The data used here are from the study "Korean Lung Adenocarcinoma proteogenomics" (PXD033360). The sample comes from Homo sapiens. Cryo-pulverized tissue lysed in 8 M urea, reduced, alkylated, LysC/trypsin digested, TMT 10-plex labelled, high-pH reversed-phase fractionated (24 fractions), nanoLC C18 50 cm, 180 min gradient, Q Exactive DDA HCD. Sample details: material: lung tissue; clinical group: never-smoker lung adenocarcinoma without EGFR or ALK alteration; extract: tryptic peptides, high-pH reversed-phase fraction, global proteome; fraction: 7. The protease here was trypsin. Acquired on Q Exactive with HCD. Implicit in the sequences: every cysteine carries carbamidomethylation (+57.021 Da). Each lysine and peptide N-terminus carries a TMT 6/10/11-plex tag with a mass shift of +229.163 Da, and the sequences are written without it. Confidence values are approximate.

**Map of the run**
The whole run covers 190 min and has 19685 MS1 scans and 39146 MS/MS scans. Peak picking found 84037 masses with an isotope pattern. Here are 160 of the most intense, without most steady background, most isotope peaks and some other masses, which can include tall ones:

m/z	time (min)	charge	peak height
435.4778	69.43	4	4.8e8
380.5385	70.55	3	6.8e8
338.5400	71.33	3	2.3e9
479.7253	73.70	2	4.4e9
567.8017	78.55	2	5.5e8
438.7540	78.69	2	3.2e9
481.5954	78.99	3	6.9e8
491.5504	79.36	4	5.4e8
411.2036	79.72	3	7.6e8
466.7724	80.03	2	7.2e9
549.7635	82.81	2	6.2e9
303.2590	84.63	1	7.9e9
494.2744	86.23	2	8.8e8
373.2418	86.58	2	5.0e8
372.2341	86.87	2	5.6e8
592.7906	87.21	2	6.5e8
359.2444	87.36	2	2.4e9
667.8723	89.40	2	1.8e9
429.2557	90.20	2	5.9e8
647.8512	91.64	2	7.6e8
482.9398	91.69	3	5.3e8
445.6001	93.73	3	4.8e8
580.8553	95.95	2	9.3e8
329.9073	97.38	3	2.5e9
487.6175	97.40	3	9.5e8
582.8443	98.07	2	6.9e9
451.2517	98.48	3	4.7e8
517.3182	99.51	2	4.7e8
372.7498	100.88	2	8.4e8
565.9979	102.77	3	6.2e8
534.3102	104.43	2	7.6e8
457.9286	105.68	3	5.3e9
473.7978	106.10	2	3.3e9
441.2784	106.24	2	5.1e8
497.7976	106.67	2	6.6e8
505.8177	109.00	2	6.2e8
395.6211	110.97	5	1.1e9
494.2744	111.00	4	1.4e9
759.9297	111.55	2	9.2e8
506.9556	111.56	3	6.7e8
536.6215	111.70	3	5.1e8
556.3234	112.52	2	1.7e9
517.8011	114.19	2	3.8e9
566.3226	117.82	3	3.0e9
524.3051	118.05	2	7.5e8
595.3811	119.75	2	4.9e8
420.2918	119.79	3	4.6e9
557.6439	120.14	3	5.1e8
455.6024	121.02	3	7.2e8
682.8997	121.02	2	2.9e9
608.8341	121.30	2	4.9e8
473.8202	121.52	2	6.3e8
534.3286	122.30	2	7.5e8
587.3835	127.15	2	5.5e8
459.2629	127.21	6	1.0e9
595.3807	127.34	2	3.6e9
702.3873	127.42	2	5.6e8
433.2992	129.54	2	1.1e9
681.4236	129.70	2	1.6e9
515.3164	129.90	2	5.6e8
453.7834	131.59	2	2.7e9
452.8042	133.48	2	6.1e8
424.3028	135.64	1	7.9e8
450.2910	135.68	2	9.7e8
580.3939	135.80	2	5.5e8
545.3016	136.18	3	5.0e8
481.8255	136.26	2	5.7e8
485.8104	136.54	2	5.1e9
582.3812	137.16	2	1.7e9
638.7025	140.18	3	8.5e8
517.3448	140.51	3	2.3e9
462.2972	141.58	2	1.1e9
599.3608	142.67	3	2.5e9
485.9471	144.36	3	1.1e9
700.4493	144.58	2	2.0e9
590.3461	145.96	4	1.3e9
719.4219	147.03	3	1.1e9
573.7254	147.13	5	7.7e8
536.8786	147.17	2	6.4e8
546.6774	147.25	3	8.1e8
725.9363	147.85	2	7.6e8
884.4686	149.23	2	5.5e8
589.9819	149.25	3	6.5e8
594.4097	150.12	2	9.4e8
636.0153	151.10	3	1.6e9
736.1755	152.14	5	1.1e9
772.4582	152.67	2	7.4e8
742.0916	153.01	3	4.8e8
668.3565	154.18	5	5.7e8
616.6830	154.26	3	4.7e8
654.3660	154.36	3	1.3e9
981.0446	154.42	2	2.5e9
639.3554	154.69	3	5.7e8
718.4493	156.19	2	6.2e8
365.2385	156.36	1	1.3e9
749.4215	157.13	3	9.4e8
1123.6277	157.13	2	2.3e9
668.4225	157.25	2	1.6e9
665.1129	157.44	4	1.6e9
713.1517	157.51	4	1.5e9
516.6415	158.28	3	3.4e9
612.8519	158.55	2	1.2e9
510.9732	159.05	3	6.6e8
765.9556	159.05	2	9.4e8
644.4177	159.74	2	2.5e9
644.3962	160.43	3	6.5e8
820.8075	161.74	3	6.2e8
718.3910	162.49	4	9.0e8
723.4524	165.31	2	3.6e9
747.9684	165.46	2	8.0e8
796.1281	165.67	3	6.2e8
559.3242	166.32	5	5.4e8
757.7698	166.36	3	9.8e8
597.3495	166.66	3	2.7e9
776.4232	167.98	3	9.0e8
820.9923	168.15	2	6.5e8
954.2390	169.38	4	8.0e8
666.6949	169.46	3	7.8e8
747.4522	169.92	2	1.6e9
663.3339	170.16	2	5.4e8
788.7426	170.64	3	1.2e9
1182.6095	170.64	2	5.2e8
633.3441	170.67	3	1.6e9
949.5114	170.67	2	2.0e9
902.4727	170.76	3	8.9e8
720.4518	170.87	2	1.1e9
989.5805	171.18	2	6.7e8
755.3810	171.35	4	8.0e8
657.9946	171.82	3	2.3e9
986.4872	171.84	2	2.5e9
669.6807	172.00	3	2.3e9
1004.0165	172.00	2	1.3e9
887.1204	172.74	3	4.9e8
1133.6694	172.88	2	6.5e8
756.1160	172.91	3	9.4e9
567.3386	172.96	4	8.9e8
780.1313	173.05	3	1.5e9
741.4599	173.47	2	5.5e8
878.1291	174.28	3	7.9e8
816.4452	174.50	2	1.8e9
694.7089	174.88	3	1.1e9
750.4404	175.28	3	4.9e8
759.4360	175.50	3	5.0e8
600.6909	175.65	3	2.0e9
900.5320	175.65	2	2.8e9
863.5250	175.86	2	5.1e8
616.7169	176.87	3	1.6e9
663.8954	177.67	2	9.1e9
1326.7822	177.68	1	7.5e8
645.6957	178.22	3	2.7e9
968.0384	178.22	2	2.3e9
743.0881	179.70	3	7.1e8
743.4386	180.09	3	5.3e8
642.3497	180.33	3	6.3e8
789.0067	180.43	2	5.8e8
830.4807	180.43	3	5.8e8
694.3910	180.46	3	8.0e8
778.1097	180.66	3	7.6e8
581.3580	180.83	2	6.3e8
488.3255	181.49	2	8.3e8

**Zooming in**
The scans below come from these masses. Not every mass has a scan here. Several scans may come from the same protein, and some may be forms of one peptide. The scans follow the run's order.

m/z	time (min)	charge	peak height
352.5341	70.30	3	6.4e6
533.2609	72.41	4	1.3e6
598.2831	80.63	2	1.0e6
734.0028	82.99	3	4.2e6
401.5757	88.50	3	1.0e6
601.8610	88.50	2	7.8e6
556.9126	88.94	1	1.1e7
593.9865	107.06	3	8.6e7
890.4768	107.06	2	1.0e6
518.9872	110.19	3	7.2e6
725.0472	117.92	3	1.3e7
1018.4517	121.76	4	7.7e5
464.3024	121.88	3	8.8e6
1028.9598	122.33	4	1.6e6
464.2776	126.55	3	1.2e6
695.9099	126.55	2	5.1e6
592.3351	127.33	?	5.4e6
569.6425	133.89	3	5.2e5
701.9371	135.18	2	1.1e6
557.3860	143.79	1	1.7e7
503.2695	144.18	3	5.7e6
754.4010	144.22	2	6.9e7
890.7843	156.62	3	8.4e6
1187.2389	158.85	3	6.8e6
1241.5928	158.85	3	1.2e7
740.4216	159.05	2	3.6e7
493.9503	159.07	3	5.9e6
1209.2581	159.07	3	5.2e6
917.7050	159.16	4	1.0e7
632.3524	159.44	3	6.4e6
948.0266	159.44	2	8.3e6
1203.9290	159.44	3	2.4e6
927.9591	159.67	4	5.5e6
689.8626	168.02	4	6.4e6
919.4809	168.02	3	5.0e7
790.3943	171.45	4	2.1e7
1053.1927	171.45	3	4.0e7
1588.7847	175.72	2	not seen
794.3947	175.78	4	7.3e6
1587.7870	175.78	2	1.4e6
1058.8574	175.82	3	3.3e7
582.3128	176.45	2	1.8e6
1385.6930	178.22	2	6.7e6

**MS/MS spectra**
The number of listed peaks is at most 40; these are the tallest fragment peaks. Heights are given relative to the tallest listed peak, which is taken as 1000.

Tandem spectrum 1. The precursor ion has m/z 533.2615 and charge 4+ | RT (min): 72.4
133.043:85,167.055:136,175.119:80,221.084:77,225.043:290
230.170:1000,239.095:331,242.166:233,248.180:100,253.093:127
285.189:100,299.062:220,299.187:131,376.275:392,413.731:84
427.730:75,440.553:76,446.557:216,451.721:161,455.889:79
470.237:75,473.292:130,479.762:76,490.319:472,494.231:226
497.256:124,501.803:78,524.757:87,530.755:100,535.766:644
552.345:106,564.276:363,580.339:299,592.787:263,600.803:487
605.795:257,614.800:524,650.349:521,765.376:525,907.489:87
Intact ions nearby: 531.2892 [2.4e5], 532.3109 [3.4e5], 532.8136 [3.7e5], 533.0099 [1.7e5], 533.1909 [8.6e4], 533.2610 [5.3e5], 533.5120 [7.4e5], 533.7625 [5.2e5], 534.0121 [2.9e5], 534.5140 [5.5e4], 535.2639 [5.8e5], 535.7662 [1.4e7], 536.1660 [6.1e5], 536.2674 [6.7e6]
First choice: PRNPCTDGTHDCNK, 99%
Fragment assignments: 230.170 whole tag, 535.766 b7++, 765.376 y4, 614.800 b9++, 650.349 y3, 490.319 y2, 376.275 y1, 564.276 b8++, 580.339 b3-NH3, 605.795 b9-H2O++, 242.166 b2++, 494.231 b11+++, 451.721 y5++, 299.187 b3++, 473.292 y2-NH3, 253.093 int. HD, 530.755 y7++, 133.043 imm(C(cam)), 455.889 b10+++, 427.730 b5++

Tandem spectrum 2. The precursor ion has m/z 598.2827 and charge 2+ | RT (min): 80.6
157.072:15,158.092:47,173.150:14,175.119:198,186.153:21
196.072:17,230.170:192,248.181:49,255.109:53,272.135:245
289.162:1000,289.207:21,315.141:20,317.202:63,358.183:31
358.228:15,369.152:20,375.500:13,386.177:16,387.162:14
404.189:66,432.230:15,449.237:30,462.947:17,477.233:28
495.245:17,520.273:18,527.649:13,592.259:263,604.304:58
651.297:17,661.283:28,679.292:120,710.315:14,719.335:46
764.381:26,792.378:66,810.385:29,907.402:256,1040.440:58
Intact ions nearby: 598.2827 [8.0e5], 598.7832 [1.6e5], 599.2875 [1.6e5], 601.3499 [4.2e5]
First choice: SCDSLN(deam)NR, 99%
Fragment assignments: 289.162 y2, 592.259 b3, 907.402 b6, 272.135 y2-NH3, 175.119 y1, 230.170 whole tag, 679.292 b4, 404.189 y3, 792.378 b5, 317.202 b1, 604.304 y5, 158.092 y1-NH3, 719.335 y6, 449.237 a2, 661.283 b4-H2O, 477.233 b2, 764.381 a5, 289.207 a1, 651.297 a4, 386.177 y3-H2O, 387.162 y3-NH3

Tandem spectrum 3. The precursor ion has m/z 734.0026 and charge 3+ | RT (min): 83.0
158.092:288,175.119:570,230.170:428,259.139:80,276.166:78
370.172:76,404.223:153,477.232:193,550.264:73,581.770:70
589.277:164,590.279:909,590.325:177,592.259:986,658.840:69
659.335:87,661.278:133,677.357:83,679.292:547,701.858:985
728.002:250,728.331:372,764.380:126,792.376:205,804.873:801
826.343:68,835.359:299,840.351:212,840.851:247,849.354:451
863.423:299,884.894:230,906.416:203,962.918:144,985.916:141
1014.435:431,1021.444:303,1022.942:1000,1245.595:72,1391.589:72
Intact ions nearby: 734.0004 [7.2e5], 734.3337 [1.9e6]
Compared with scan 2, this peptide measures about 1004.44 Da heavier. Shared peaks include that scan's b2, b3, b4, b5 and y1.
First choice: SCDSLNN(deam)RCEGSSVQTR, 99%
Fragment assignments: 592.259 b3, 590.279 y10++, 804.873 y14++, 175.119 y1, 679.292 b4, 849.354 b13++, 230.170 whole tag, 728.331 precursor-NH3+++, 1021.444 b7, 863.423 y8, 158.092 y1-NH3, 728.002 precursor-H2O+++, 840.851 b13-H2O++ 13C, 840.351 b13-H2O++, 792.376 b5, 906.416 b6, 477.232 b2, 590.325 y5, 589.277 b8++, 404.223 y3, 962.918 b15++, 661.278 b4-H2O, 764.380 a5, 677.357 y6, 259.139 y2-NH3, 276.166 y2, 1391.589 y12-NH3, 581.770 y10-NH3++

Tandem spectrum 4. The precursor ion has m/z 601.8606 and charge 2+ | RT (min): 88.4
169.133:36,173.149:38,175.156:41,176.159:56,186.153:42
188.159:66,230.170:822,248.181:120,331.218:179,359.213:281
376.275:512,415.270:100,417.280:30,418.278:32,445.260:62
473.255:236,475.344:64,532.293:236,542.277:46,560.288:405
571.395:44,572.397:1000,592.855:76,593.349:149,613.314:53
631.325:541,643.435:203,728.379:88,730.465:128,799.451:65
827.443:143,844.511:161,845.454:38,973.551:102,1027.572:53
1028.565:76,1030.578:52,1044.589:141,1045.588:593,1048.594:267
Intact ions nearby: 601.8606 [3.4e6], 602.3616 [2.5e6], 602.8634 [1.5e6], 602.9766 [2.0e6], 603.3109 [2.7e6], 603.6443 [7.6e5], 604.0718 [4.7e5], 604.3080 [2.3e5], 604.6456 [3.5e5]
First choice: ENSAPVK, 99%
Fragment assignments: 572.397 y3, 230.170 whole tag, 631.325 b4, 376.275 y1, 560.288 b3, 359.213 b1, 532.293 a3, 473.255 b2, 643.435 y4, 331.218 a1, 844.511 y6, 593.349 precursor-NH3++, 827.443 b6, 730.465 y5, 728.379 b5, 592.855 precursor-H2O++, 799.451 a6, 475.344 y2, 445.260 a2, 613.314 b4-H2O, 542.277 b3-H2O

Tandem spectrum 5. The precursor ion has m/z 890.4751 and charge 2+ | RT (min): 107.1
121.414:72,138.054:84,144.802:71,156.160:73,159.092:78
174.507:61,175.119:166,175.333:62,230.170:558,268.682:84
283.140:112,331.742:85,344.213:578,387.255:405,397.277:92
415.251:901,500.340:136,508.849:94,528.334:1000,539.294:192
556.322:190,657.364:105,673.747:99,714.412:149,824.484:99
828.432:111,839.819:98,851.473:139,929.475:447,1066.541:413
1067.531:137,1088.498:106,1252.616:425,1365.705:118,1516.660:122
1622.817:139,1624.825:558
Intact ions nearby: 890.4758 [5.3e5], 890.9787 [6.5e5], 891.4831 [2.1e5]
First choice: NALWHTGNTPGQVR, 99%
Fragment assignments: 528.334 b3, 415.251 b2, 344.213 b1, 230.170 whole tag, 929.475 y9, 1252.616 y11, 1066.541 y10, 387.255 a2, 539.294 y5-NH3, 556.322 y5, 175.119 y1, 714.412 b4, 851.473 b5, 500.340 a3, 1365.705 y12, 283.140 int. PGQ, 828.432 y8, 657.364 y6, 159.092 imm(W)

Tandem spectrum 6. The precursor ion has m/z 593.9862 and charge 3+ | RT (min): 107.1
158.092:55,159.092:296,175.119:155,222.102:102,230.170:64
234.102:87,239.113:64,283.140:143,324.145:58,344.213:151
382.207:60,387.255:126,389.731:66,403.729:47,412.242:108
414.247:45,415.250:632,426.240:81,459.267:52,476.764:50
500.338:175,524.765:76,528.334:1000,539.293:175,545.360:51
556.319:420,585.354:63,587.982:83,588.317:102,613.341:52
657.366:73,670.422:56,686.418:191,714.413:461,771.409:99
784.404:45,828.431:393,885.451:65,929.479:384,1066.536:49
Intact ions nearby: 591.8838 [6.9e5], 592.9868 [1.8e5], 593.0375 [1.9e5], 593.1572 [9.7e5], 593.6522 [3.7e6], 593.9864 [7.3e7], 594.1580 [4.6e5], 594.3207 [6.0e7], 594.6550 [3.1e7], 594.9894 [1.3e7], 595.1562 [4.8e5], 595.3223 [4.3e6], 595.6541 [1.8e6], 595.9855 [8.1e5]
The same neutral mass as scan 5, at another charge and at about the same time. Recurring here: that scan's b3, b4, y1, y5, y6, y8, y9 and y10.
First choice: NALWHTGNTPGQVR, 99%
Fragment assignments: 528.334 b3, 415.250 b2, 714.413 b4, 556.319 y5, 828.431 y8, 929.479 y9, 159.092 imm(W), 686.418 a4, 500.338 a3, 539.293 y5-NH3, 175.119 y1, 344.213 b1, 283.140 int. PGQ, 387.255 a2, 588.317 precursor-NH3+++, 771.409 y7, 587.982 precursor-H2O+++, 426.240 b5++, 524.765 y10-H2O++, 657.366 y6, 230.170 whole tag, 239.113 int. HT, 382.207 int. PGQV, 324.145 int. WH, 158.092 y1-NH3, 459.267 y4, 476.764 b6++, 1066.536 y10

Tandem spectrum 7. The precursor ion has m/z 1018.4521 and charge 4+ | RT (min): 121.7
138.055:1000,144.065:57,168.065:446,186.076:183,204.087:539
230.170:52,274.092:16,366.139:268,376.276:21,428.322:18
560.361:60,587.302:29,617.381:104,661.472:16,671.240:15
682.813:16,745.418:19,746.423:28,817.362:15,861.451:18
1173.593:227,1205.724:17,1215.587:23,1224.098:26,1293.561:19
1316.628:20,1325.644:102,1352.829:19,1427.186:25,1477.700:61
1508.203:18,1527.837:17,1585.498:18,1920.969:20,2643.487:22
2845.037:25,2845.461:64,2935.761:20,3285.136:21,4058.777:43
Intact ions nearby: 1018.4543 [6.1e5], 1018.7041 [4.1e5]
First choice: WN(HexNAc4Hex5)NTGCQALPSQDEGPSK as its M+1 isotope, 90%
Fragment assignments: 138.055 HexNAc fragment, 204.087 HexNAc, 168.065 HexNAc-2H2O, 366.139 HexHexNAc, 1173.593 y9, 186.076 HexNAc-H2O, 617.381 y4, 1325.644 Y1++, 560.361 y3, 144.065 HexNAc fragment, 230.170 whole tag, 587.302 y9++, 746.423 y5, 1224.098 Y0++, 1427.186 Y2++, 376.276 y1, 861.451 y6, 1508.203 Y3++

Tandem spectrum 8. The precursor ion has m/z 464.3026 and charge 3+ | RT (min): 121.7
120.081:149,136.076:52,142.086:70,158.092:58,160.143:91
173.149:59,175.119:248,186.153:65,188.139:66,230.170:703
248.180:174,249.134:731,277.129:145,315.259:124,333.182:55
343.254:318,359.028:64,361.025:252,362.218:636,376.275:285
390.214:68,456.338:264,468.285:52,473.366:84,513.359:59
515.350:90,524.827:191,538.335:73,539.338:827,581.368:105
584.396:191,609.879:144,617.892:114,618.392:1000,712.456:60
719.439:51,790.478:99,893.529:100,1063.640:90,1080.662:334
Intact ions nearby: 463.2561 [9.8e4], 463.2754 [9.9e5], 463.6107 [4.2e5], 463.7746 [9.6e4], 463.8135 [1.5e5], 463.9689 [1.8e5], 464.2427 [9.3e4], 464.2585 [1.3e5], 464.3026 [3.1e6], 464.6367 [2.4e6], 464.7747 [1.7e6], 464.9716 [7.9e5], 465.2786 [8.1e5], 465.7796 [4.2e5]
First choice: ILQAGFKR, 99%
Fragment assignments: 230.170 whole tag, 343.254 b1, 456.338 b2, 175.119 y1, 584.396 b3, 524.827 y7++, 120.081 imm(F), 315.259 a1, 790.478 y5-NH3, 515.350 y2-NH3, 712.456 b5, 158.092 y1-NH3, 468.285 y6++, 719.439 y4-NH3

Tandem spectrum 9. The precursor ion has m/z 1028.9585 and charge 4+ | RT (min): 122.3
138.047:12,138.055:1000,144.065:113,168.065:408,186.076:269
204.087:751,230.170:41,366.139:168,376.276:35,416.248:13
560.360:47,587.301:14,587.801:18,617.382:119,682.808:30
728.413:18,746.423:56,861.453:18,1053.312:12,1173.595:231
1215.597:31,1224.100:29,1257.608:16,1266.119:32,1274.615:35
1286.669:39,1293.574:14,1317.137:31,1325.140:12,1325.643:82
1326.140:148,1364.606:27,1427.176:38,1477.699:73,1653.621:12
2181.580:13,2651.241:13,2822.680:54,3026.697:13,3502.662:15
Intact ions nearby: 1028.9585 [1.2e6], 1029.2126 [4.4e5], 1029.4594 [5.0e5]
First choice: WN(HexNAc5Hex4)NTGCQALPSQDEGPSK as its M+2 isotope, 90%
Fragment assignments: 138.055 HexNAc fragment, 204.087 HexNAc, 168.065 HexNAc-2H2O, 186.076 HexNAc-H2O, 1173.595 y9, 366.139 HexHexNAc, 1326.140 Y1++ 13C, 617.382 y4, 144.065 HexNAc fragment, 1325.643 Y1++, 746.423 y5, 560.360 y3, 230.170 whole tag, 1286.669 y10, 1427.176 Y2++, 1274.615 b9, 376.276 y1, 1224.100 Y0++, 861.453 y6, 587.801 y9++ 13C, 728.413 y5-H2O, 587.301 y9++, 416.248 b1

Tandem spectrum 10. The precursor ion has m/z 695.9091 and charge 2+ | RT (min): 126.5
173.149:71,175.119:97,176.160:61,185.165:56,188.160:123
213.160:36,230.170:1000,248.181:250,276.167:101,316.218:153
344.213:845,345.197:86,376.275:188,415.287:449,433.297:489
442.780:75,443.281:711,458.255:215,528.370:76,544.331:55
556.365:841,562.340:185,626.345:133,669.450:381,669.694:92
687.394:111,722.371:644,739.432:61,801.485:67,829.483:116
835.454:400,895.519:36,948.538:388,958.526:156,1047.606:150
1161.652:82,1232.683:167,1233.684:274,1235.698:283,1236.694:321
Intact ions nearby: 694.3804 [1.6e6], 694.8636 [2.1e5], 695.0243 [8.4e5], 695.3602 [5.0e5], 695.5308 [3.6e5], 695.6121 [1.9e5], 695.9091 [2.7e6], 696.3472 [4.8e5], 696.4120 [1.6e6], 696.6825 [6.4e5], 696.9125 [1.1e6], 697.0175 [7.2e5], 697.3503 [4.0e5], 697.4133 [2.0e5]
First choice: NVLICEGK, 99%
Fragment assignments: 230.170 whole tag, 344.213 b1, 556.365 b3, 443.281 b2, 722.371 y4, 433.297 y2, 415.287 a2, 835.454 y5, 948.538 y6, 669.450 b4, 376.275 y1, 562.340 y3, 958.526 b6, 316.218 a1, 1047.606 y7, 829.483 b5, 687.394 precursor-NH3++, 528.370 a3, 801.485 a5, 185.165 int. VL-CO, 544.331 y3-H2O, 213.160 int. VL

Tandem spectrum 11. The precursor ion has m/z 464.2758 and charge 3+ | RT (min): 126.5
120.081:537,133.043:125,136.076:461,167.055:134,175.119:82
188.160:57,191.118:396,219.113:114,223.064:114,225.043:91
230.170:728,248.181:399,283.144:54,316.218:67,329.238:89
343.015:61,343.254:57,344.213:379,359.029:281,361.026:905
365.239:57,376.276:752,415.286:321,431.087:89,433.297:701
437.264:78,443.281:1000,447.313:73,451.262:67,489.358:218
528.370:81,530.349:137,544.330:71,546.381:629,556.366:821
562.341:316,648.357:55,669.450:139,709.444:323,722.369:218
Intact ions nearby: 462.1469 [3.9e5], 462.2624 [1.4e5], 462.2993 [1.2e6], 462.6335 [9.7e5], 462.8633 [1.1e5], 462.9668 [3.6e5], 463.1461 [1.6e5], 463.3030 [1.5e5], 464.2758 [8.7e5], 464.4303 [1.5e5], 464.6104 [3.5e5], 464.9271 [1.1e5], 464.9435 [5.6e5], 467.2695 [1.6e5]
The same neutral mass as scan 10, in a different charge state and at about the same time. The peaks in common include that scan's b1, b2, b3, b4, y1, y2, y3 and y4.
First choice: NVLICEGK, 99%
Fragment assignments: 443.281 b2, 556.366 b3, 376.276 y1, 230.170 whole tag, 433.297 y2, 344.213 b1, 415.286 a2, 562.341 y3, 722.369 y4, 669.450 b4, 133.043 imm(C(cam)), 528.370 a3, 544.330 y3-H2O, 316.218 a1

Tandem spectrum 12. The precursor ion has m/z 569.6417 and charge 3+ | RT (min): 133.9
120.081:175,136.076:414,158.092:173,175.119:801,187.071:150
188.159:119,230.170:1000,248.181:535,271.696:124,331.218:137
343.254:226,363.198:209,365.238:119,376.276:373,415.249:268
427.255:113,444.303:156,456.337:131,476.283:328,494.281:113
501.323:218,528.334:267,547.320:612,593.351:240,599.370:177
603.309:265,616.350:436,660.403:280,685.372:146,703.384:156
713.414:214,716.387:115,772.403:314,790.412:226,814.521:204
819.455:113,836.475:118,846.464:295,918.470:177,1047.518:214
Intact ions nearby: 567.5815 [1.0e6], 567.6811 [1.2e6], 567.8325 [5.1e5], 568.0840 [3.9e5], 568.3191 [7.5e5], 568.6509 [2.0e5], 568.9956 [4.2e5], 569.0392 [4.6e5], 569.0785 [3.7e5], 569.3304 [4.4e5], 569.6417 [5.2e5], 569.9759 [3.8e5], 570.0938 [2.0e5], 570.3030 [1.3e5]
First choice: TLGDSSAGEIALSTR, 99%
Fragment assignments: 230.170 whole tag, 175.119 y1, 547.320 y5, 616.350 b4, 476.283 y4, 772.403 b6-H2O, 846.464 y8, 660.403 y6, 790.412 b6, 501.323 b3, 1047.518 b9, 363.198 y3, 918.470 b8, 158.092 y1-NH3, 703.384 b5, 444.303 b2, 187.071 int. GE, 685.372 b5-H2O, 331.218 b1, 427.255 int. EIAL

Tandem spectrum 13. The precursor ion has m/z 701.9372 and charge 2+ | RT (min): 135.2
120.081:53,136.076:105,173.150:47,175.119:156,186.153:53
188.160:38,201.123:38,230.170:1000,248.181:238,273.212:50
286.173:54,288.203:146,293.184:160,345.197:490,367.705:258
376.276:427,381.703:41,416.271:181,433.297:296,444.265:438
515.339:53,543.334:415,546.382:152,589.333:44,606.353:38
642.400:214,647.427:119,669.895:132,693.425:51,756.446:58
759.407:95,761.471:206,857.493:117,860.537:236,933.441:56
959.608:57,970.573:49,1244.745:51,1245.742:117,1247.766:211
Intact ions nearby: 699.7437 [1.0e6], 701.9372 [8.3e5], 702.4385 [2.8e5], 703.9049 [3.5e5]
First choice: DVVVNTLGK, 99%
Fragment assignments: 230.170 whole tag, 345.197 b1, 444.265 b2, 376.276 y1, 543.334 b3, 433.297 y2, 860.537 y6, 642.400 b4, 761.471 y5, 416.271 a2, 546.382 y3, 647.427 y4, 857.493 b6, 756.446 b5, 959.608 y7, 515.339 a3, 693.425 precursor-NH3++, 970.573 b7

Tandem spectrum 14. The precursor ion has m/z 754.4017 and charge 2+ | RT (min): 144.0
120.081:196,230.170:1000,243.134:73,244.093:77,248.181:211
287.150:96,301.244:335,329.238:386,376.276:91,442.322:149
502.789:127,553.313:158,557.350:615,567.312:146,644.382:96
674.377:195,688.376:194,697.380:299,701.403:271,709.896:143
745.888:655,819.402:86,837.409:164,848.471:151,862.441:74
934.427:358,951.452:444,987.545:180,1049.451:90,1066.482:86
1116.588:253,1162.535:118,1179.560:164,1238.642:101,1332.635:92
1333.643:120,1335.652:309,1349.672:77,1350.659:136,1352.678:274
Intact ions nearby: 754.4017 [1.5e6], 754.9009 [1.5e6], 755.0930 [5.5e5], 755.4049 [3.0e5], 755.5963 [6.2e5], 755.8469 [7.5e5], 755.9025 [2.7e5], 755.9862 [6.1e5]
First choice: VLDSGFREIEN, 99%
Fragment assignments: 230.170 whole tag, 745.888 precursor-NH3++, 557.350 b3, 951.452 y8, 329.238 b1, 934.427 y8-NH3, 301.244 a1, 701.403 b5, 1116.588 b8-NH3, 120.081 imm(F), 688.376 b10++, 987.545 b7-NH3, 1179.560 y10, 848.471 b6, 442.322 b2, 567.312 b8++, 502.789 b7++, 1162.535 y10-NH3, 644.382 b4, 1049.451 y9-NH3, 1066.482 y9, 244.093 y2-H2O, 243.134 int. EI

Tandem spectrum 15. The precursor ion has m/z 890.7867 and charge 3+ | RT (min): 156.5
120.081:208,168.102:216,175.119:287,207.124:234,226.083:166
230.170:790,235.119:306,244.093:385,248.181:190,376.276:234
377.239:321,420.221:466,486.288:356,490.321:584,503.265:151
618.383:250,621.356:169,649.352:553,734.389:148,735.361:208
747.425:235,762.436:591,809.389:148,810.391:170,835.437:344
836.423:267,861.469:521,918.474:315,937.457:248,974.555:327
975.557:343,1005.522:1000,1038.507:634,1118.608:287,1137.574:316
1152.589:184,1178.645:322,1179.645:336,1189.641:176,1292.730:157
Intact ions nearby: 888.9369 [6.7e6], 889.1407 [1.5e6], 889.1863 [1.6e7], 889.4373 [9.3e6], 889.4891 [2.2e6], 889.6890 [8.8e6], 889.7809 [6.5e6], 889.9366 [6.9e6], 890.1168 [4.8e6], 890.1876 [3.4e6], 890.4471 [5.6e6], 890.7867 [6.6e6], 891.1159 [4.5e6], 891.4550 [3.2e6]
First choice: QQYLQDLATNEVTTTSLDSASR, 99%
Fragment assignments: 1005.522 b6, 230.170 whole tag, 1038.507 y10, 762.436 b4, 649.352 b3, 420.221 y4, 244.093 int. QD, 486.288 b2, 1137.574 y11, 175.119 y1, 1118.608 b7, 937.457 y9, 735.361 y7, 1189.641 b8, 621.356 a3

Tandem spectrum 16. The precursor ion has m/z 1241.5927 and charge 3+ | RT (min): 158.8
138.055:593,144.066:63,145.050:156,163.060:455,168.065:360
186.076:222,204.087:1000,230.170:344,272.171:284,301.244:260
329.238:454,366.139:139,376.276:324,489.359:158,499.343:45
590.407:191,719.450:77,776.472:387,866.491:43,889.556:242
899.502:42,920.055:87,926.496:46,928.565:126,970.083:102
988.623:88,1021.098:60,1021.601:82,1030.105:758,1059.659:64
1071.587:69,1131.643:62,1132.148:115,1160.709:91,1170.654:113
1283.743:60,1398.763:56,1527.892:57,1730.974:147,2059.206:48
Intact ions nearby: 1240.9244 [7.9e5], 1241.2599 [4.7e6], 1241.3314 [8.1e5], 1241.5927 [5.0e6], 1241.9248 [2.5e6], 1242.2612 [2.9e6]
First choice: VPGN(HexNAc2Hex9)VTAVLGETLK as its M+2 isotope, 90%
Fragment assignments: 204.087 HexNAc, 1030.105 Y1++, 138.055 HexNAc fragment, 329.238 b1, 776.472 y5, 168.065 HexNAc-2H2O, 230.170 whole tag, 376.276 y1, 301.244 a1, 889.556 y6, 186.076 HexNAc-H2O, 590.407 y3, 489.359 y2, 366.139 HexHexNAc, 928.565 Y0++, 1132.148 Y2++ 13C, 1160.709 y9, 988.623 y7, 719.450 y4, 1059.659 y8, 144.066 HexNAc fragment, 1131.643 Y2++, 1527.892 y13, 2059.206 Y1

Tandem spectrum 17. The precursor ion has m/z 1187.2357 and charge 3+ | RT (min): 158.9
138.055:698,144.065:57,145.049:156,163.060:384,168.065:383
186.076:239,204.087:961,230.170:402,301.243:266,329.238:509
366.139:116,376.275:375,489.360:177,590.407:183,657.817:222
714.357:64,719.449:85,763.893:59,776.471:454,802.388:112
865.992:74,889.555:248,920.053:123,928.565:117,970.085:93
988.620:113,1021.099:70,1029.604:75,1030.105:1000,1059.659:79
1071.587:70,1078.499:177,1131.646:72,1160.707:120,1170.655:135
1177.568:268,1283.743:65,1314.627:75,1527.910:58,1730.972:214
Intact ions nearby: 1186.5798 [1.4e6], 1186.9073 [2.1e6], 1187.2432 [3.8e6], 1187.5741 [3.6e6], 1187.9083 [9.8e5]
First choice: VPGN(HexNAc2Hex8)VTAVLGETLK as its M+1 isotope, 90%
Fragment assignments: 1030.105 Y1++, 204.087 HexNAc, 138.055 HexNAc fragment, 329.238 b1, 776.471 y5, 230.170 whole tag, 168.065 HexNAc-2H2O, 376.275 y1, 301.243 a1, 889.555 y6, 186.076 HexNAc-H2O, 590.407 y3, 489.360 y2, 1160.707 y9, 928.565 Y0++, 366.139 HexHexNAc, 988.620 y7, 719.449 y4, 1059.659 y8, 1131.646 Y2++, 144.065 HexNAc fragment

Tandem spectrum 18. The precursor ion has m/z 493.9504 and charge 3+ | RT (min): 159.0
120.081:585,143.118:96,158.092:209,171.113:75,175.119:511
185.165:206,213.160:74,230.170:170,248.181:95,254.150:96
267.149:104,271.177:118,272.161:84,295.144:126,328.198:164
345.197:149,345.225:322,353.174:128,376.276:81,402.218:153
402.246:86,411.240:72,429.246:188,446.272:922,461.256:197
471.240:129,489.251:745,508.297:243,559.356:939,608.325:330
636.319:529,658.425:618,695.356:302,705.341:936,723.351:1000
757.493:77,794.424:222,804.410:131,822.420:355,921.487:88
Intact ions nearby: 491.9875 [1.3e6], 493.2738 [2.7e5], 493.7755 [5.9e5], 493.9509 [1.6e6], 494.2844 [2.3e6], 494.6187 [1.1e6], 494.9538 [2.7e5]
First choice: DGSFSVVITGLR, 99%
Fragment assignments: 723.351 b5, 559.356 y5, 705.341 b5-H2O, 446.272 y4, 489.251 b3, 658.425 y6, 120.081 imm(F), 636.319 b4, 175.119 y1, 822.420 b6, 608.325 a4, 345.225 y3, 695.356 a5, 794.424 a6, 158.092 y1-NH3, 185.165 int. VI-CO, 461.256 a3, 429.246 y4-NH3, 230.170 whole tag, 328.198 y3-NH3, 402.218 b2, 345.197 b1, 804.410 b6-H2O, 471.240 b3-H2O, 271.177 y2-NH3, 143.118 int. GL-CO, 254.150 int. ITG-H2O, 921.487 b7, 272.161 int. ITG, 757.493 y7, 171.113 int. GL, 213.160 int. VI

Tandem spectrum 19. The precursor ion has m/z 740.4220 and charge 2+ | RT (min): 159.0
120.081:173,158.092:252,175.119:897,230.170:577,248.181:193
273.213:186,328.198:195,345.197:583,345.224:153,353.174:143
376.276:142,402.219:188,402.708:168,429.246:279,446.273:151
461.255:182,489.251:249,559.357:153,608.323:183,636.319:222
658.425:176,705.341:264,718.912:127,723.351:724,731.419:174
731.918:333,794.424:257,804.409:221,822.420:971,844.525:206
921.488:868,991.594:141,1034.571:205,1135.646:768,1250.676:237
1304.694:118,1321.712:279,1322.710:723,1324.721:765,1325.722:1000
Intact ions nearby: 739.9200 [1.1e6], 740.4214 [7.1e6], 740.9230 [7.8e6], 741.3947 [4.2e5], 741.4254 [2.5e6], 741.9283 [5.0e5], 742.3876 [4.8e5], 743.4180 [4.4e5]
The same neutral mass as scan 18, in a different charge state and at about the same time. Recurring here: that scan's b5, b6, b7, y1, y3, y4, y5 and y6.
First choice: DGSFSVVITGLR, 99%
Fragment assignments: 822.420 b6, 175.119 y1, 921.488 b7, 1135.646 y11, 723.351 b5, 345.197 b1, 230.170 whole tag, 429.246 y4-NH3, 705.341 b5-H2O, 794.424 a6, 158.092 y1-NH3, 489.251 b3, 636.319 b4, 804.409 b6-H2O, 844.525 y8, 1034.571 b8, 328.198 y3-NH3, 402.219 b2, 608.323 a4, 461.255 a3, 658.425 y6, 731.419 precursor-H2O++, 120.081 imm(F), 559.357 y5, 345.224 y3, 446.273 y4, 991.594 y9

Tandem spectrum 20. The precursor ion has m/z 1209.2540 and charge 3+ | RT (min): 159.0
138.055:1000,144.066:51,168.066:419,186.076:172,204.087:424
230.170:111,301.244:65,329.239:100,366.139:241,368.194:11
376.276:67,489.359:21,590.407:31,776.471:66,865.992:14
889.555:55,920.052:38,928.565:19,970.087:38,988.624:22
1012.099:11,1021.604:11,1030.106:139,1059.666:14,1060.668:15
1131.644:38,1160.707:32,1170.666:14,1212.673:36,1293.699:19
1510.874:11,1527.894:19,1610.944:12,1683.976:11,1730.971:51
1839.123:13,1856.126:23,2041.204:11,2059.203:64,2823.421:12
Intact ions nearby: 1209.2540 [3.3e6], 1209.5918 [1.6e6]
First choice: VPGNVTAVLGETLK, glycosylated (about 1769 Da of glycan, composition uncertain), taking the precursor as the M+1 isotope peak, 90%
Fragment assignments: 138.055 HexNAc fragment, 204.087 HexNAc, 168.066 HexNAc-2H2O, 366.139 HexHexNAc, 186.076 HexNAc-H2O, 1030.106 Y1++, 230.170 whole tag, 329.239 b1, 376.276 y1, 776.471 y5, 301.244 a1, 2059.203 Y1, 889.555 y6, 144.066 HexNAc fragment, 1131.644 Y2++, 1212.673 Y3++, 1160.707 y9, 590.407 y3, 1856.126 Y0, 988.624 y7, 489.359 y2, 1527.894 y13, 1293.699 Y4++, 928.565 Y0++, 1060.668 y8 13C, 1059.666 y8, 1510.874 y13-NH3, 368.194 int. PGNV

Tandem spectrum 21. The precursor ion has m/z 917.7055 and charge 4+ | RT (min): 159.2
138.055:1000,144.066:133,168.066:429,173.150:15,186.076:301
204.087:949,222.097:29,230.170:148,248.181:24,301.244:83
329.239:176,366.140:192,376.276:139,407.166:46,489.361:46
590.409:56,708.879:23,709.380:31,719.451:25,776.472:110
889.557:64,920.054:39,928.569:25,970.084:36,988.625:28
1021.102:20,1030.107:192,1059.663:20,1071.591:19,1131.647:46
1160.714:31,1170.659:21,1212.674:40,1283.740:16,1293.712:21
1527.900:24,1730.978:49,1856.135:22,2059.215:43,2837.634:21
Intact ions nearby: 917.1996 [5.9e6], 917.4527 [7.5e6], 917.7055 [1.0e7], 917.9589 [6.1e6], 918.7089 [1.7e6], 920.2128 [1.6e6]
First choice: VPGNVTAVLGETLK carrying about 1810 Da of N-glycan of unsettled composition, taking the precursor as the M+2 isotope peak, 90%
Fragment assignments: 138.055 HexNAc fragment, 204.087 HexNAc, 168.066 HexNAc-2H2O, 186.076 HexNAc-H2O, 366.140 HexHexNAc, 1030.107 Y1++, 329.239 b1, 230.170 whole tag, 376.276 y1, 144.066 HexNAc fragment, 776.472 y5, 301.244 a1, 889.557 y6, 590.409 y3, 489.361 y2, 1131.647 Y2++, 2059.215 Y1, 1212.674 Y3++, 1160.714 y9, 988.625 y7, 719.451 y4, 928.569 Y0++, 1527.900 y13, 1856.135 Y0, 1059.663 y8

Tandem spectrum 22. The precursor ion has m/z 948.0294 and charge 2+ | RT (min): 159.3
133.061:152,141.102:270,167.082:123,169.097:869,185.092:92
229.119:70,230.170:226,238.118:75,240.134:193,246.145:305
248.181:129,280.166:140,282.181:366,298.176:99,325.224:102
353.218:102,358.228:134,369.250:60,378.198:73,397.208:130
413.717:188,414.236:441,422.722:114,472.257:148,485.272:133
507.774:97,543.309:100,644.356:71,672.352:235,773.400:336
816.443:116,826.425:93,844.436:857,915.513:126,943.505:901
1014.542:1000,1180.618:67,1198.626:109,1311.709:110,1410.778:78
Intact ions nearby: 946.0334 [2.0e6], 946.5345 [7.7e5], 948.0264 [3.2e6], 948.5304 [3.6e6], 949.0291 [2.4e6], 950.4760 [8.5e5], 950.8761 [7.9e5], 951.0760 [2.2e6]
First choice: QGQETAVAPSLVAPALN, 99%
Fragment assignments: 1014.542 b8, 943.505 b7, 169.097 int. AP, 844.436 b6, 414.236 y4, 282.181 int. PAL, 773.400 b5, 246.145 y2, 141.102 int. AP-CO, 672.352 b4, 230.170 whole tag, 240.134 int. APA, 133.061 y1, 280.166 int. PSL-H2O, 358.228 b1, 485.272 y5, 397.208 y4-NH3, 915.513 a7, 167.082 int. PS-H2O, 816.443 a6, 1311.709 b11, 1198.626 b10, 353.218 int. APAL, 543.309 b3, 298.176 int. PSL, 826.425 b6-H2O, 185.092 int. PS, 1410.778 b12, 644.356 a4, 229.119 y2-NH3, 1180.618 b10-H2O

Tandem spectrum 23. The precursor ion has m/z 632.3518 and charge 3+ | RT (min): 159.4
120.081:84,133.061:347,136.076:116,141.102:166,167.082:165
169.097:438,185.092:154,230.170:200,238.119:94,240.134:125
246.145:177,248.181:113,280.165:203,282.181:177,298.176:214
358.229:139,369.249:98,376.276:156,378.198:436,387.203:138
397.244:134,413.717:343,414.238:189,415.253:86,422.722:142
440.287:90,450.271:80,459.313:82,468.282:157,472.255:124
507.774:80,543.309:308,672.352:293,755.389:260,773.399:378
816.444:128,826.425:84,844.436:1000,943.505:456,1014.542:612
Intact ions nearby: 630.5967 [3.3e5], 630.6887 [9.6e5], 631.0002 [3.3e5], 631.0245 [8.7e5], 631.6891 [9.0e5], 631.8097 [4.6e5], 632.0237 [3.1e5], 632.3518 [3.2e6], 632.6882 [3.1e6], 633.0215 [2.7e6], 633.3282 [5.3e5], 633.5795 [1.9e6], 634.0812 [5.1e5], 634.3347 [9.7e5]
The same neutral mass as scan 22, at another charge and at about the same time. The peaks in common include scan 22's b4, b5, b6, b7, b8, y1, y2 and y4.
First choice: QGQETAVAPSLVAPALN, 99%
Fragment assignments: 844.436 b6, 1014.542 b8, 943.505 b7, 169.097 int. AP, 773.399 b5, 133.061 y1, 543.309 b3, 672.352 b4, 755.389 b5-H2O, 298.176 int. PSL, 280.165 int. PSL-H2O, 230.170 whole tag, 414.238 y4, 246.145 y2, 282.181 int. PAL, 141.102 int. AP-CO, 167.082 int. PS-H2O, 468.282 int. PSLVA, 185.092 int. PS, 358.229 b1, 397.244 b2-H2O, 816.444 a6, 240.134 int. APA, 415.253 b2, 826.425 b6-H2O

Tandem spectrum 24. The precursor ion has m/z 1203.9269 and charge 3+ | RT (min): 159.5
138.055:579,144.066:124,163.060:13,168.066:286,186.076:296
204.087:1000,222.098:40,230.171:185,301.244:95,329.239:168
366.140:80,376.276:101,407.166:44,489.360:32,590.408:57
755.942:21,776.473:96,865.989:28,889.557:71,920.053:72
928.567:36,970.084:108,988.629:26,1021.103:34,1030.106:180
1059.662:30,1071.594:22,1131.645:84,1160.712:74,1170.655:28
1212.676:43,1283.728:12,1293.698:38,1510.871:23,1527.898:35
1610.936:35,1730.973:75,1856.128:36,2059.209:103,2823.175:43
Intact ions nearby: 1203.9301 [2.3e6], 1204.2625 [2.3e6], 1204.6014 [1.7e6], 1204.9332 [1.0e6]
First choice: VPGNVTAVLGETLK plus an N-glycan near 1753 Da; its composition is open, taking the precursor as the M+1 isotope peak, 90%
Fragment assignments: 204.087 HexNAc, 138.055 HexNAc fragment, 186.076 HexNAc-H2O, 168.066 HexNAc-2H2O, 230.171 whole tag, 1030.106 Y1++, 329.239 b1, 144.066 HexNAc fragment, 2059.209 Y1, 376.276 y1, 776.473 y5, 301.244 a1, 1131.645 Y2++, 366.140 HexHexNAc, 1160.712 y9, 889.557 y6, 590.408 y3, 1212.676 Y3++, 1293.698 Y4++, 1856.128 Y0, 928.567 Y0++, 1527.898 y13, 489.360 y2, 1059.662 y8, 988.629 y7, 1510.871 y13-NH3, 755.942 y13-NH3++

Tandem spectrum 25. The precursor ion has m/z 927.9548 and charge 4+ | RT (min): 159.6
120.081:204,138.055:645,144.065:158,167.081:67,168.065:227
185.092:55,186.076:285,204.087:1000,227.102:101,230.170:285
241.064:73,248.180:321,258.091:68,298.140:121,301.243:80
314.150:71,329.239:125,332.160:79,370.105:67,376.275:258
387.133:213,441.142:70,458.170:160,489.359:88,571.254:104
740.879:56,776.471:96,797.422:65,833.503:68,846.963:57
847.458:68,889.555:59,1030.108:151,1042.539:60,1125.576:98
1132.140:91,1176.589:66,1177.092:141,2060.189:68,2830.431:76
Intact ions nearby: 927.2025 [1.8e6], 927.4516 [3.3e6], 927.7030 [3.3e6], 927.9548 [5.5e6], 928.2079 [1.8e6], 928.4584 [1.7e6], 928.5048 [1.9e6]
First choice: unknown

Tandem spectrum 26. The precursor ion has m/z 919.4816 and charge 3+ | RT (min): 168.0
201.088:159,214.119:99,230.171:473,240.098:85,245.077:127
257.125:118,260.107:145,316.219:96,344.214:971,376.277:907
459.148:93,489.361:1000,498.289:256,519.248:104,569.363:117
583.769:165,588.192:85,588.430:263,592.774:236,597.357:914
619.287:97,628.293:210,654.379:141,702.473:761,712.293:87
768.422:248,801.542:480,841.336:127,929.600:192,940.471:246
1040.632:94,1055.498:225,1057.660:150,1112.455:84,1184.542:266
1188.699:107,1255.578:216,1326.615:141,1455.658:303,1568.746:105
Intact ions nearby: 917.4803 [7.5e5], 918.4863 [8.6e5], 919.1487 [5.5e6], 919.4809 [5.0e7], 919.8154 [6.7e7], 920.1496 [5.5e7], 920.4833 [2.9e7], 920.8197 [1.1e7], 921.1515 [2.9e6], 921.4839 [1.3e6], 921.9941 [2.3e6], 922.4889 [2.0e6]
First choice: NPGVGNGDDEAAELMQQVNVLK, 99%
Fragment assignments: 489.361 y2, 344.214 b1, 597.357 b4, 376.277 y1, 702.473 y4, 801.542 y5, 230.171 whole tag, 1455.658 b13, 1184.542 b10, 588.430 y3, 498.289 b3, 768.422 b6, 940.471 b8, 1055.498 b9, 1255.578 b11, 929.600 y6, 201.088 int. EA, 1057.660 y7, 260.107 int. MQ, 654.379 b5, 1326.615 b12, 245.077 int. DE, 257.125 int. QQ, 569.363 a4, 1188.699 y8, 1568.746 b14, 214.119 int. VN, 316.219 a1, 1040.632 y7-NH3

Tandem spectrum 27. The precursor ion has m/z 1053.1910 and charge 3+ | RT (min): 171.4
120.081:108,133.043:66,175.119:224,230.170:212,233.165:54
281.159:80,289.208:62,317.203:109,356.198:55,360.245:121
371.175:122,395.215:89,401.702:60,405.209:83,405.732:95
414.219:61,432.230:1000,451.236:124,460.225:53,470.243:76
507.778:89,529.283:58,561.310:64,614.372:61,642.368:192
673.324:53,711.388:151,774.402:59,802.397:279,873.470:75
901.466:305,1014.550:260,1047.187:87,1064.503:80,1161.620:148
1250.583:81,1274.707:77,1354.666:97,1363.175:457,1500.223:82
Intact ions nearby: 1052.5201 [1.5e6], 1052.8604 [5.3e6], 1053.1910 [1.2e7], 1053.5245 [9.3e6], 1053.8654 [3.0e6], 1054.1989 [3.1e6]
First choice: SDPLCVLFLNTSGQQWYEVERTER as its M+1 isotope, 98%
Fragment assignments: 432.230 b2, 1363.175 y22++, 901.466 b6, 802.397 b5, 1014.550 b7, 175.119 y1, 230.170 whole tag, 642.368 b4, 1161.620 b8, 371.175 int. PLC, 317.203 b1, 120.081 imm(F), 1354.666 y22-NH3++, 395.215 y6++, 1047.187 precursor-NH3+++, 405.209 y3, 1250.583 y9-NH3, 281.159 y4++, 1064.503 y8-NH3, 1274.707 b9, 470.243 int. PLCV, 873.470 a6, 133.043 imm(C(cam)), 561.310 y4, 289.208 a1, 414.219 b2-H2O, 614.372 a4, 774.402 a5, 529.283 b3, 673.324 y5-NH3

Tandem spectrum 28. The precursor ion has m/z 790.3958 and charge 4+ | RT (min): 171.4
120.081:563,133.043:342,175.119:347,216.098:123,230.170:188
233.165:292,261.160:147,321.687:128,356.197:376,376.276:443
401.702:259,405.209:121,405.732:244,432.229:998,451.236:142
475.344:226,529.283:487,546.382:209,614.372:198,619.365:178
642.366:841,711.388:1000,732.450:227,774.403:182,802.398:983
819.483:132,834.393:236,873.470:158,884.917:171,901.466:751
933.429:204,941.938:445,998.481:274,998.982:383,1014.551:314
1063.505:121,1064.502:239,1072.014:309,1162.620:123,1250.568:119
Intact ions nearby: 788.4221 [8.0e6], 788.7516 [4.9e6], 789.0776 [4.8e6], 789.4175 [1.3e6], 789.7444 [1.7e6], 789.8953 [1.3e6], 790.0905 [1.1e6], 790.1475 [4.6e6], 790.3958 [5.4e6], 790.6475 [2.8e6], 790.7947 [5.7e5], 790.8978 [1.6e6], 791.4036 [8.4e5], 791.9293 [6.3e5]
First choice: SDPLCVLFLNTSGQQWYEVERTER as its M+2 isotope, 99%
Fragment assignments: 432.229 b2, 802.398 b5, 642.366 b4, 901.466 b6, 120.081 imm(F), 529.283 b3, 941.938 y15++, 998.982 y16++ 13C, 175.119 y1, 133.043 imm(C(cam)), 1014.551 b7, 1072.014 y17++, 233.165 int. LF-CO, 998.481 y16++, 1064.502 y8-NH3, 834.393 y13++, 933.429 y15-NH3++, 614.372 a4, 230.170 whole tag, 774.403 a5, 884.917 y14++, 873.470 a6, 261.160 int. LF, 216.098 int. NT, 405.209 y3

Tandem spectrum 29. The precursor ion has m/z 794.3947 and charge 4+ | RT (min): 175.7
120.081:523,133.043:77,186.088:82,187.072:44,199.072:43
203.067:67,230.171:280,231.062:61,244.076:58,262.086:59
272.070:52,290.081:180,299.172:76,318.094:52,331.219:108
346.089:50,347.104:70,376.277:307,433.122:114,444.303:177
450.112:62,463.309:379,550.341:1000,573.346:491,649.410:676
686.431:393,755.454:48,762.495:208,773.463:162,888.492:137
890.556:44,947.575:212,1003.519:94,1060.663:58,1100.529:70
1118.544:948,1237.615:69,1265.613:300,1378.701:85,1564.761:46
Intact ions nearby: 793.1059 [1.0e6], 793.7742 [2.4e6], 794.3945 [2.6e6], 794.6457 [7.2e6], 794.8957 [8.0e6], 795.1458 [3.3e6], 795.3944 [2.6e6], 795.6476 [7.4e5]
First choice: TIELSDDDFLGECECTLGQIVSSK, 99%
Fragment assignments: 550.341 y3, 1118.544 b8, 649.410 y4, 120.081 imm(F), 573.346 b3, 686.431 b4, 463.309 y2, 376.277 y1, 1265.613 b9, 230.171 whole tag, 947.575 y7, 762.495 y5, 290.081 int. EC, 444.303 b2, 773.463 b5, 888.492 b6, 433.122 int. SDDD, 331.219 b1, 1003.519 b7, 1378.701 b10, 186.088 int. GQ, 133.043 imm(C(cam)), 299.172 int. LGQ, 1100.529 b8-H2O, 347.104 int. GEC, 1237.615 a9, 203.067 int. SD, 450.112 int. CEC, 231.062 int. DD, 262.086 int. CT, 244.076 int. CT-H2O, 1060.663 y8, 318.094 int. SDD, 272.070 int. EC-H2O, 346.089 int. DDD, 755.454 b5-H2O, 1564.761 b12, 187.072 int. GE, 890.556 y6

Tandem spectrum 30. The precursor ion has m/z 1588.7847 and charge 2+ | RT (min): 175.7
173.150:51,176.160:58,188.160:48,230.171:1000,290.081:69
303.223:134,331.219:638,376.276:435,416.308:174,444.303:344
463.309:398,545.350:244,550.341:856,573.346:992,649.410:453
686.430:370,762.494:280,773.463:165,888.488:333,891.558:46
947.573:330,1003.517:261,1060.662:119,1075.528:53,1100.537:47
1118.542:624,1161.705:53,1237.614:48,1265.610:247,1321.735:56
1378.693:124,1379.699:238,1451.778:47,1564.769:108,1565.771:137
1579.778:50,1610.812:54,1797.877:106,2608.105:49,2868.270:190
First choice: TIELSDDDFLGECECTLGQIVSSK as its M+2 isotope, 99%
Fragment assignments: 230.171 whole tag, 573.346 b3, 550.341 y3, 331.219 b1, 1118.542 b8, 649.410 y4, 376.276 y1, 463.309 y2, 686.430 b4, 444.303 b2, 888.488 b6, 947.573 y7, 762.494 y5, 1003.517 b7, 1265.610 b9, 545.350 a3, 1379.699 b10 13C, 416.308 a2, 773.463 b5, 1565.771 b12 13C, 303.223 a1, 1378.693 b10, 1060.662 y8, 1564.769 b12, 290.081 int. EC, 1321.735 y10, 1610.812 y12, 1161.705 y9, 1237.614 a9, 1100.537 b8-H2O

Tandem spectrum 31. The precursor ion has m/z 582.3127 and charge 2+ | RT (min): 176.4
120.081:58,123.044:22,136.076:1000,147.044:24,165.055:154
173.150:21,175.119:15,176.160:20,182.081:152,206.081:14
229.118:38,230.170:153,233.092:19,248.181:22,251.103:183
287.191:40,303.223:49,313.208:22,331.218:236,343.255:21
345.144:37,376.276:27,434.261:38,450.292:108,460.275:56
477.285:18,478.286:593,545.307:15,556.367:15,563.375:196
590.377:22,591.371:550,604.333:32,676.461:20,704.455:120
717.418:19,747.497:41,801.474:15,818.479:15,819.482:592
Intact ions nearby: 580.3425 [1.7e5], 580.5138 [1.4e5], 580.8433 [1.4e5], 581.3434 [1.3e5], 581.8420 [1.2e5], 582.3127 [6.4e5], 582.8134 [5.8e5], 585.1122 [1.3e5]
First choice: TFIIDYY, 99%
Fragment assignments: 136.076 imm(Y), 478.286 b2, 819.482 b5, 591.371 b3, 331.218 b1, 563.375 a3, 230.170 whole tag, 182.081 y1, 704.455 b4, 450.292 a2, 120.081 imm(F), 460.275 b2-H2O, 303.223 a1, 229.118 int. ID, 345.144 y2, 676.461 a4, 801.474 b5-H2O

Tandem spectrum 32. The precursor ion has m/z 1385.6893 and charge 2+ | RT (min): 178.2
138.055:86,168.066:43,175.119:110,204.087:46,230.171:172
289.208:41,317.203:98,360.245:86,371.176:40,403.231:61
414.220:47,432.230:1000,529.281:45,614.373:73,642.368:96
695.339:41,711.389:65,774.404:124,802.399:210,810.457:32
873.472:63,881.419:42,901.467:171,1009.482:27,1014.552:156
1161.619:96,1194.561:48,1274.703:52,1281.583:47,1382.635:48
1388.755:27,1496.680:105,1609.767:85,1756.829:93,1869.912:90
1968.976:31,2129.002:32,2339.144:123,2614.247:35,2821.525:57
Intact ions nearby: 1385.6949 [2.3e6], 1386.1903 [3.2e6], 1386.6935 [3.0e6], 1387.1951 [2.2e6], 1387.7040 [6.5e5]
First choice: SDPLCVLFLNTSGQQWYEVER, 99%
Fragment assignments: 432.230 b2, 802.399 b5, 230.171 whole tag, 901.467 b6, 1014.552 b7, 774.404 a5, 2339.144 y19, 175.119 y1, 1496.680 y12, 317.203 b1, 642.368 b4, 1161.619 b8, 1756.829 y14, 1869.912 y15, 1609.767 y13, 614.373 a4, 873.472 a6, 403.231 y3, 1274.703 b9, 1194.561 y9, 1382.635 y11, 1281.583 y10, 414.220 b2-H2O, 529.281 b3, 881.419 y6, 695.339 y5, 289.208 a1, 371.176 int. PLC, 2129.002 y17, 1968.976 y16, 1009.482 y7, 1388.755 b10

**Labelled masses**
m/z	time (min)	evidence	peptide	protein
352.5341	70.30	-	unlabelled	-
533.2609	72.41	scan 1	PRNPCTDGTHDCNK	THBS1
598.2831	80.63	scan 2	SCDSLN(deam)NR	THBS1
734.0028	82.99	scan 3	SCDSLNN(deam)RCEGSSVQTR	THBS1
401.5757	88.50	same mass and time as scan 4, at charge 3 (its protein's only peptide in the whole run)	ENSAPVK	CASK (rests on one peptide)
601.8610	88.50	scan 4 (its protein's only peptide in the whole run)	ENSAPVK	CASK (rests on one peptide)
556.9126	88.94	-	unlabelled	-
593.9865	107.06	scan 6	NALWHTGNTPGQVR	THBS1 (or a close relative)
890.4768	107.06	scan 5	NALWHTGNTPGQVR	THBS1 (or a close relative)
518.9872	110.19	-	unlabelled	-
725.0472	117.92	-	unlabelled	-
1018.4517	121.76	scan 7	WN(HexNAc4Hex5)NTGCQALPSQDEGPSK as its M+1 isotope	PIGR
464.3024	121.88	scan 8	ILQAGFKR	MAPRE1
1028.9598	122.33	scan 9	WN(HexNAc5Hex4)NTGCQALPSQDEGPSK as its M+2 isotope	PIGR
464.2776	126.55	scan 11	NVLICEGK	PDGFRB
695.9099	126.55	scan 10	NVLICEGK	PDGFRB
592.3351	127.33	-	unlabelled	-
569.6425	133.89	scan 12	TLGDSSAGEIALSTR	PDGFRB
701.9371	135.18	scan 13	DVVVNTLGK	PIGR
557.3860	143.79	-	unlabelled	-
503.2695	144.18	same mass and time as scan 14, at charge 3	VLDSGFREIEN	PIGR
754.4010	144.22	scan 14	VLDSGFREIEN	PIGR
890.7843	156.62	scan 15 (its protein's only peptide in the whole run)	QQYLQDLATNEVTTTSLDSASR	SIPA1 (rests on one peptide)
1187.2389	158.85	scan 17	VPGN(HexNAc2Hex8)VTAVLGETLK as its M+1 isotope	PIGR
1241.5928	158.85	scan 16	VPGN(HexNAc2Hex9)VTAVLGETLK as its M+2 isotope	PIGR
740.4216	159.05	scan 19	DGSFSVVITGLR	PIGR
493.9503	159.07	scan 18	DGSFSVVITGLR	PIGR
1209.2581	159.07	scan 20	VPGNVTAVLGETLK carrying about 1769 Da of N-glycan of unsettled composition, taking the precursor as the M+1 isotope peak	PIGR
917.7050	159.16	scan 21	VPGNVTAVLGETLK plus an N-glycan near 1810 Da; its composition is open, taking the precursor as the M+2 isotope peak	PIGR
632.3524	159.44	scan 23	QGQETAVAPSLVAPALN	MAPRE1
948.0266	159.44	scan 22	QGQETAVAPSLVAPALN	MAPRE1
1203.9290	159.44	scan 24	VPGNVTAVLGETLK with an N-glycan of about 1753 Da, composition not settled, taking the precursor as the M+1 isotope peak	PIGR
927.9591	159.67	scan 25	unlabelled	-
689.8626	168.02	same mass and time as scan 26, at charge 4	NPGVGNGDDEAAELMQQVNVLK	MAPRE1
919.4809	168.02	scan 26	NPGVGNGDDEAAELMQQVNVLK	MAPRE1
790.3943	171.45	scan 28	SDPLCVLFLNTSGQQWYEVERTER as its M+2 isotope	CPNE3
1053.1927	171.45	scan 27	SDPLCVLFLNTSGQQWYEVERTER as its M+1 isotope	CPNE3
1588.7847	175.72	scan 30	TIELSDDDFLGECECTLGQIVSSK as its M+2 isotope	CPNE3
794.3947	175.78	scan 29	TIELSDDDFLGECECTLGQIVSSK	CPNE3
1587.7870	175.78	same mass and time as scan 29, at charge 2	TIELSDDDFLGECECTLGQIVSSK	CPNE3
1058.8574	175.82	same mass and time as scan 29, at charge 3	TIELSDDDFLGECECTLGQIVSSK	CPNE3
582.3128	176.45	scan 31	TFIIDYY	CPNE3
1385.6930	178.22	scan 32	SDPLCVLFLNTSGQQWYEVER	CPNE3

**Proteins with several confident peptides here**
- Scans 1, 2, 3, 5 and 6: 4 peptides of Thrombospondin-1 (THBS1, P07996). These scans cover residues 405-421, 646-659 and 1078-1091 of its 1170 residues. 1 of the peptides could also come from a close relative.
- Scans 7, 9, 13, 14, 16, 17, 18, 19, 20, 21 and 24: 5 peptides of Polymeric immunoglobulin receptor (PIGR, P01833). These scans cover residues 280-288, 305-316, 466-479, 498-515 and 586-596 of its 764 residues.
- Scans 8, 22, 23 and 26: 3 peptides of Microtubule-associated protein RP/EB family member 1 (MAPRE1, Q15691). These scans cover residues 77-84, 131-147 and 183-204 of its 268 residues.
- Scans 10, 11 and 12: 2 peptides of Platelet-derived growth factor receptor beta (PDGFRB, P09619). These scans cover residues 356-370 and 831-838 of its 1106 residues.
- Scans 27, 28, 29, 30, 31 and 32: 4 peptides of Copine-3 (CPNE3, O75131). These scans cover residues 27-50, 62-68 and 86-109 of its 537 residues.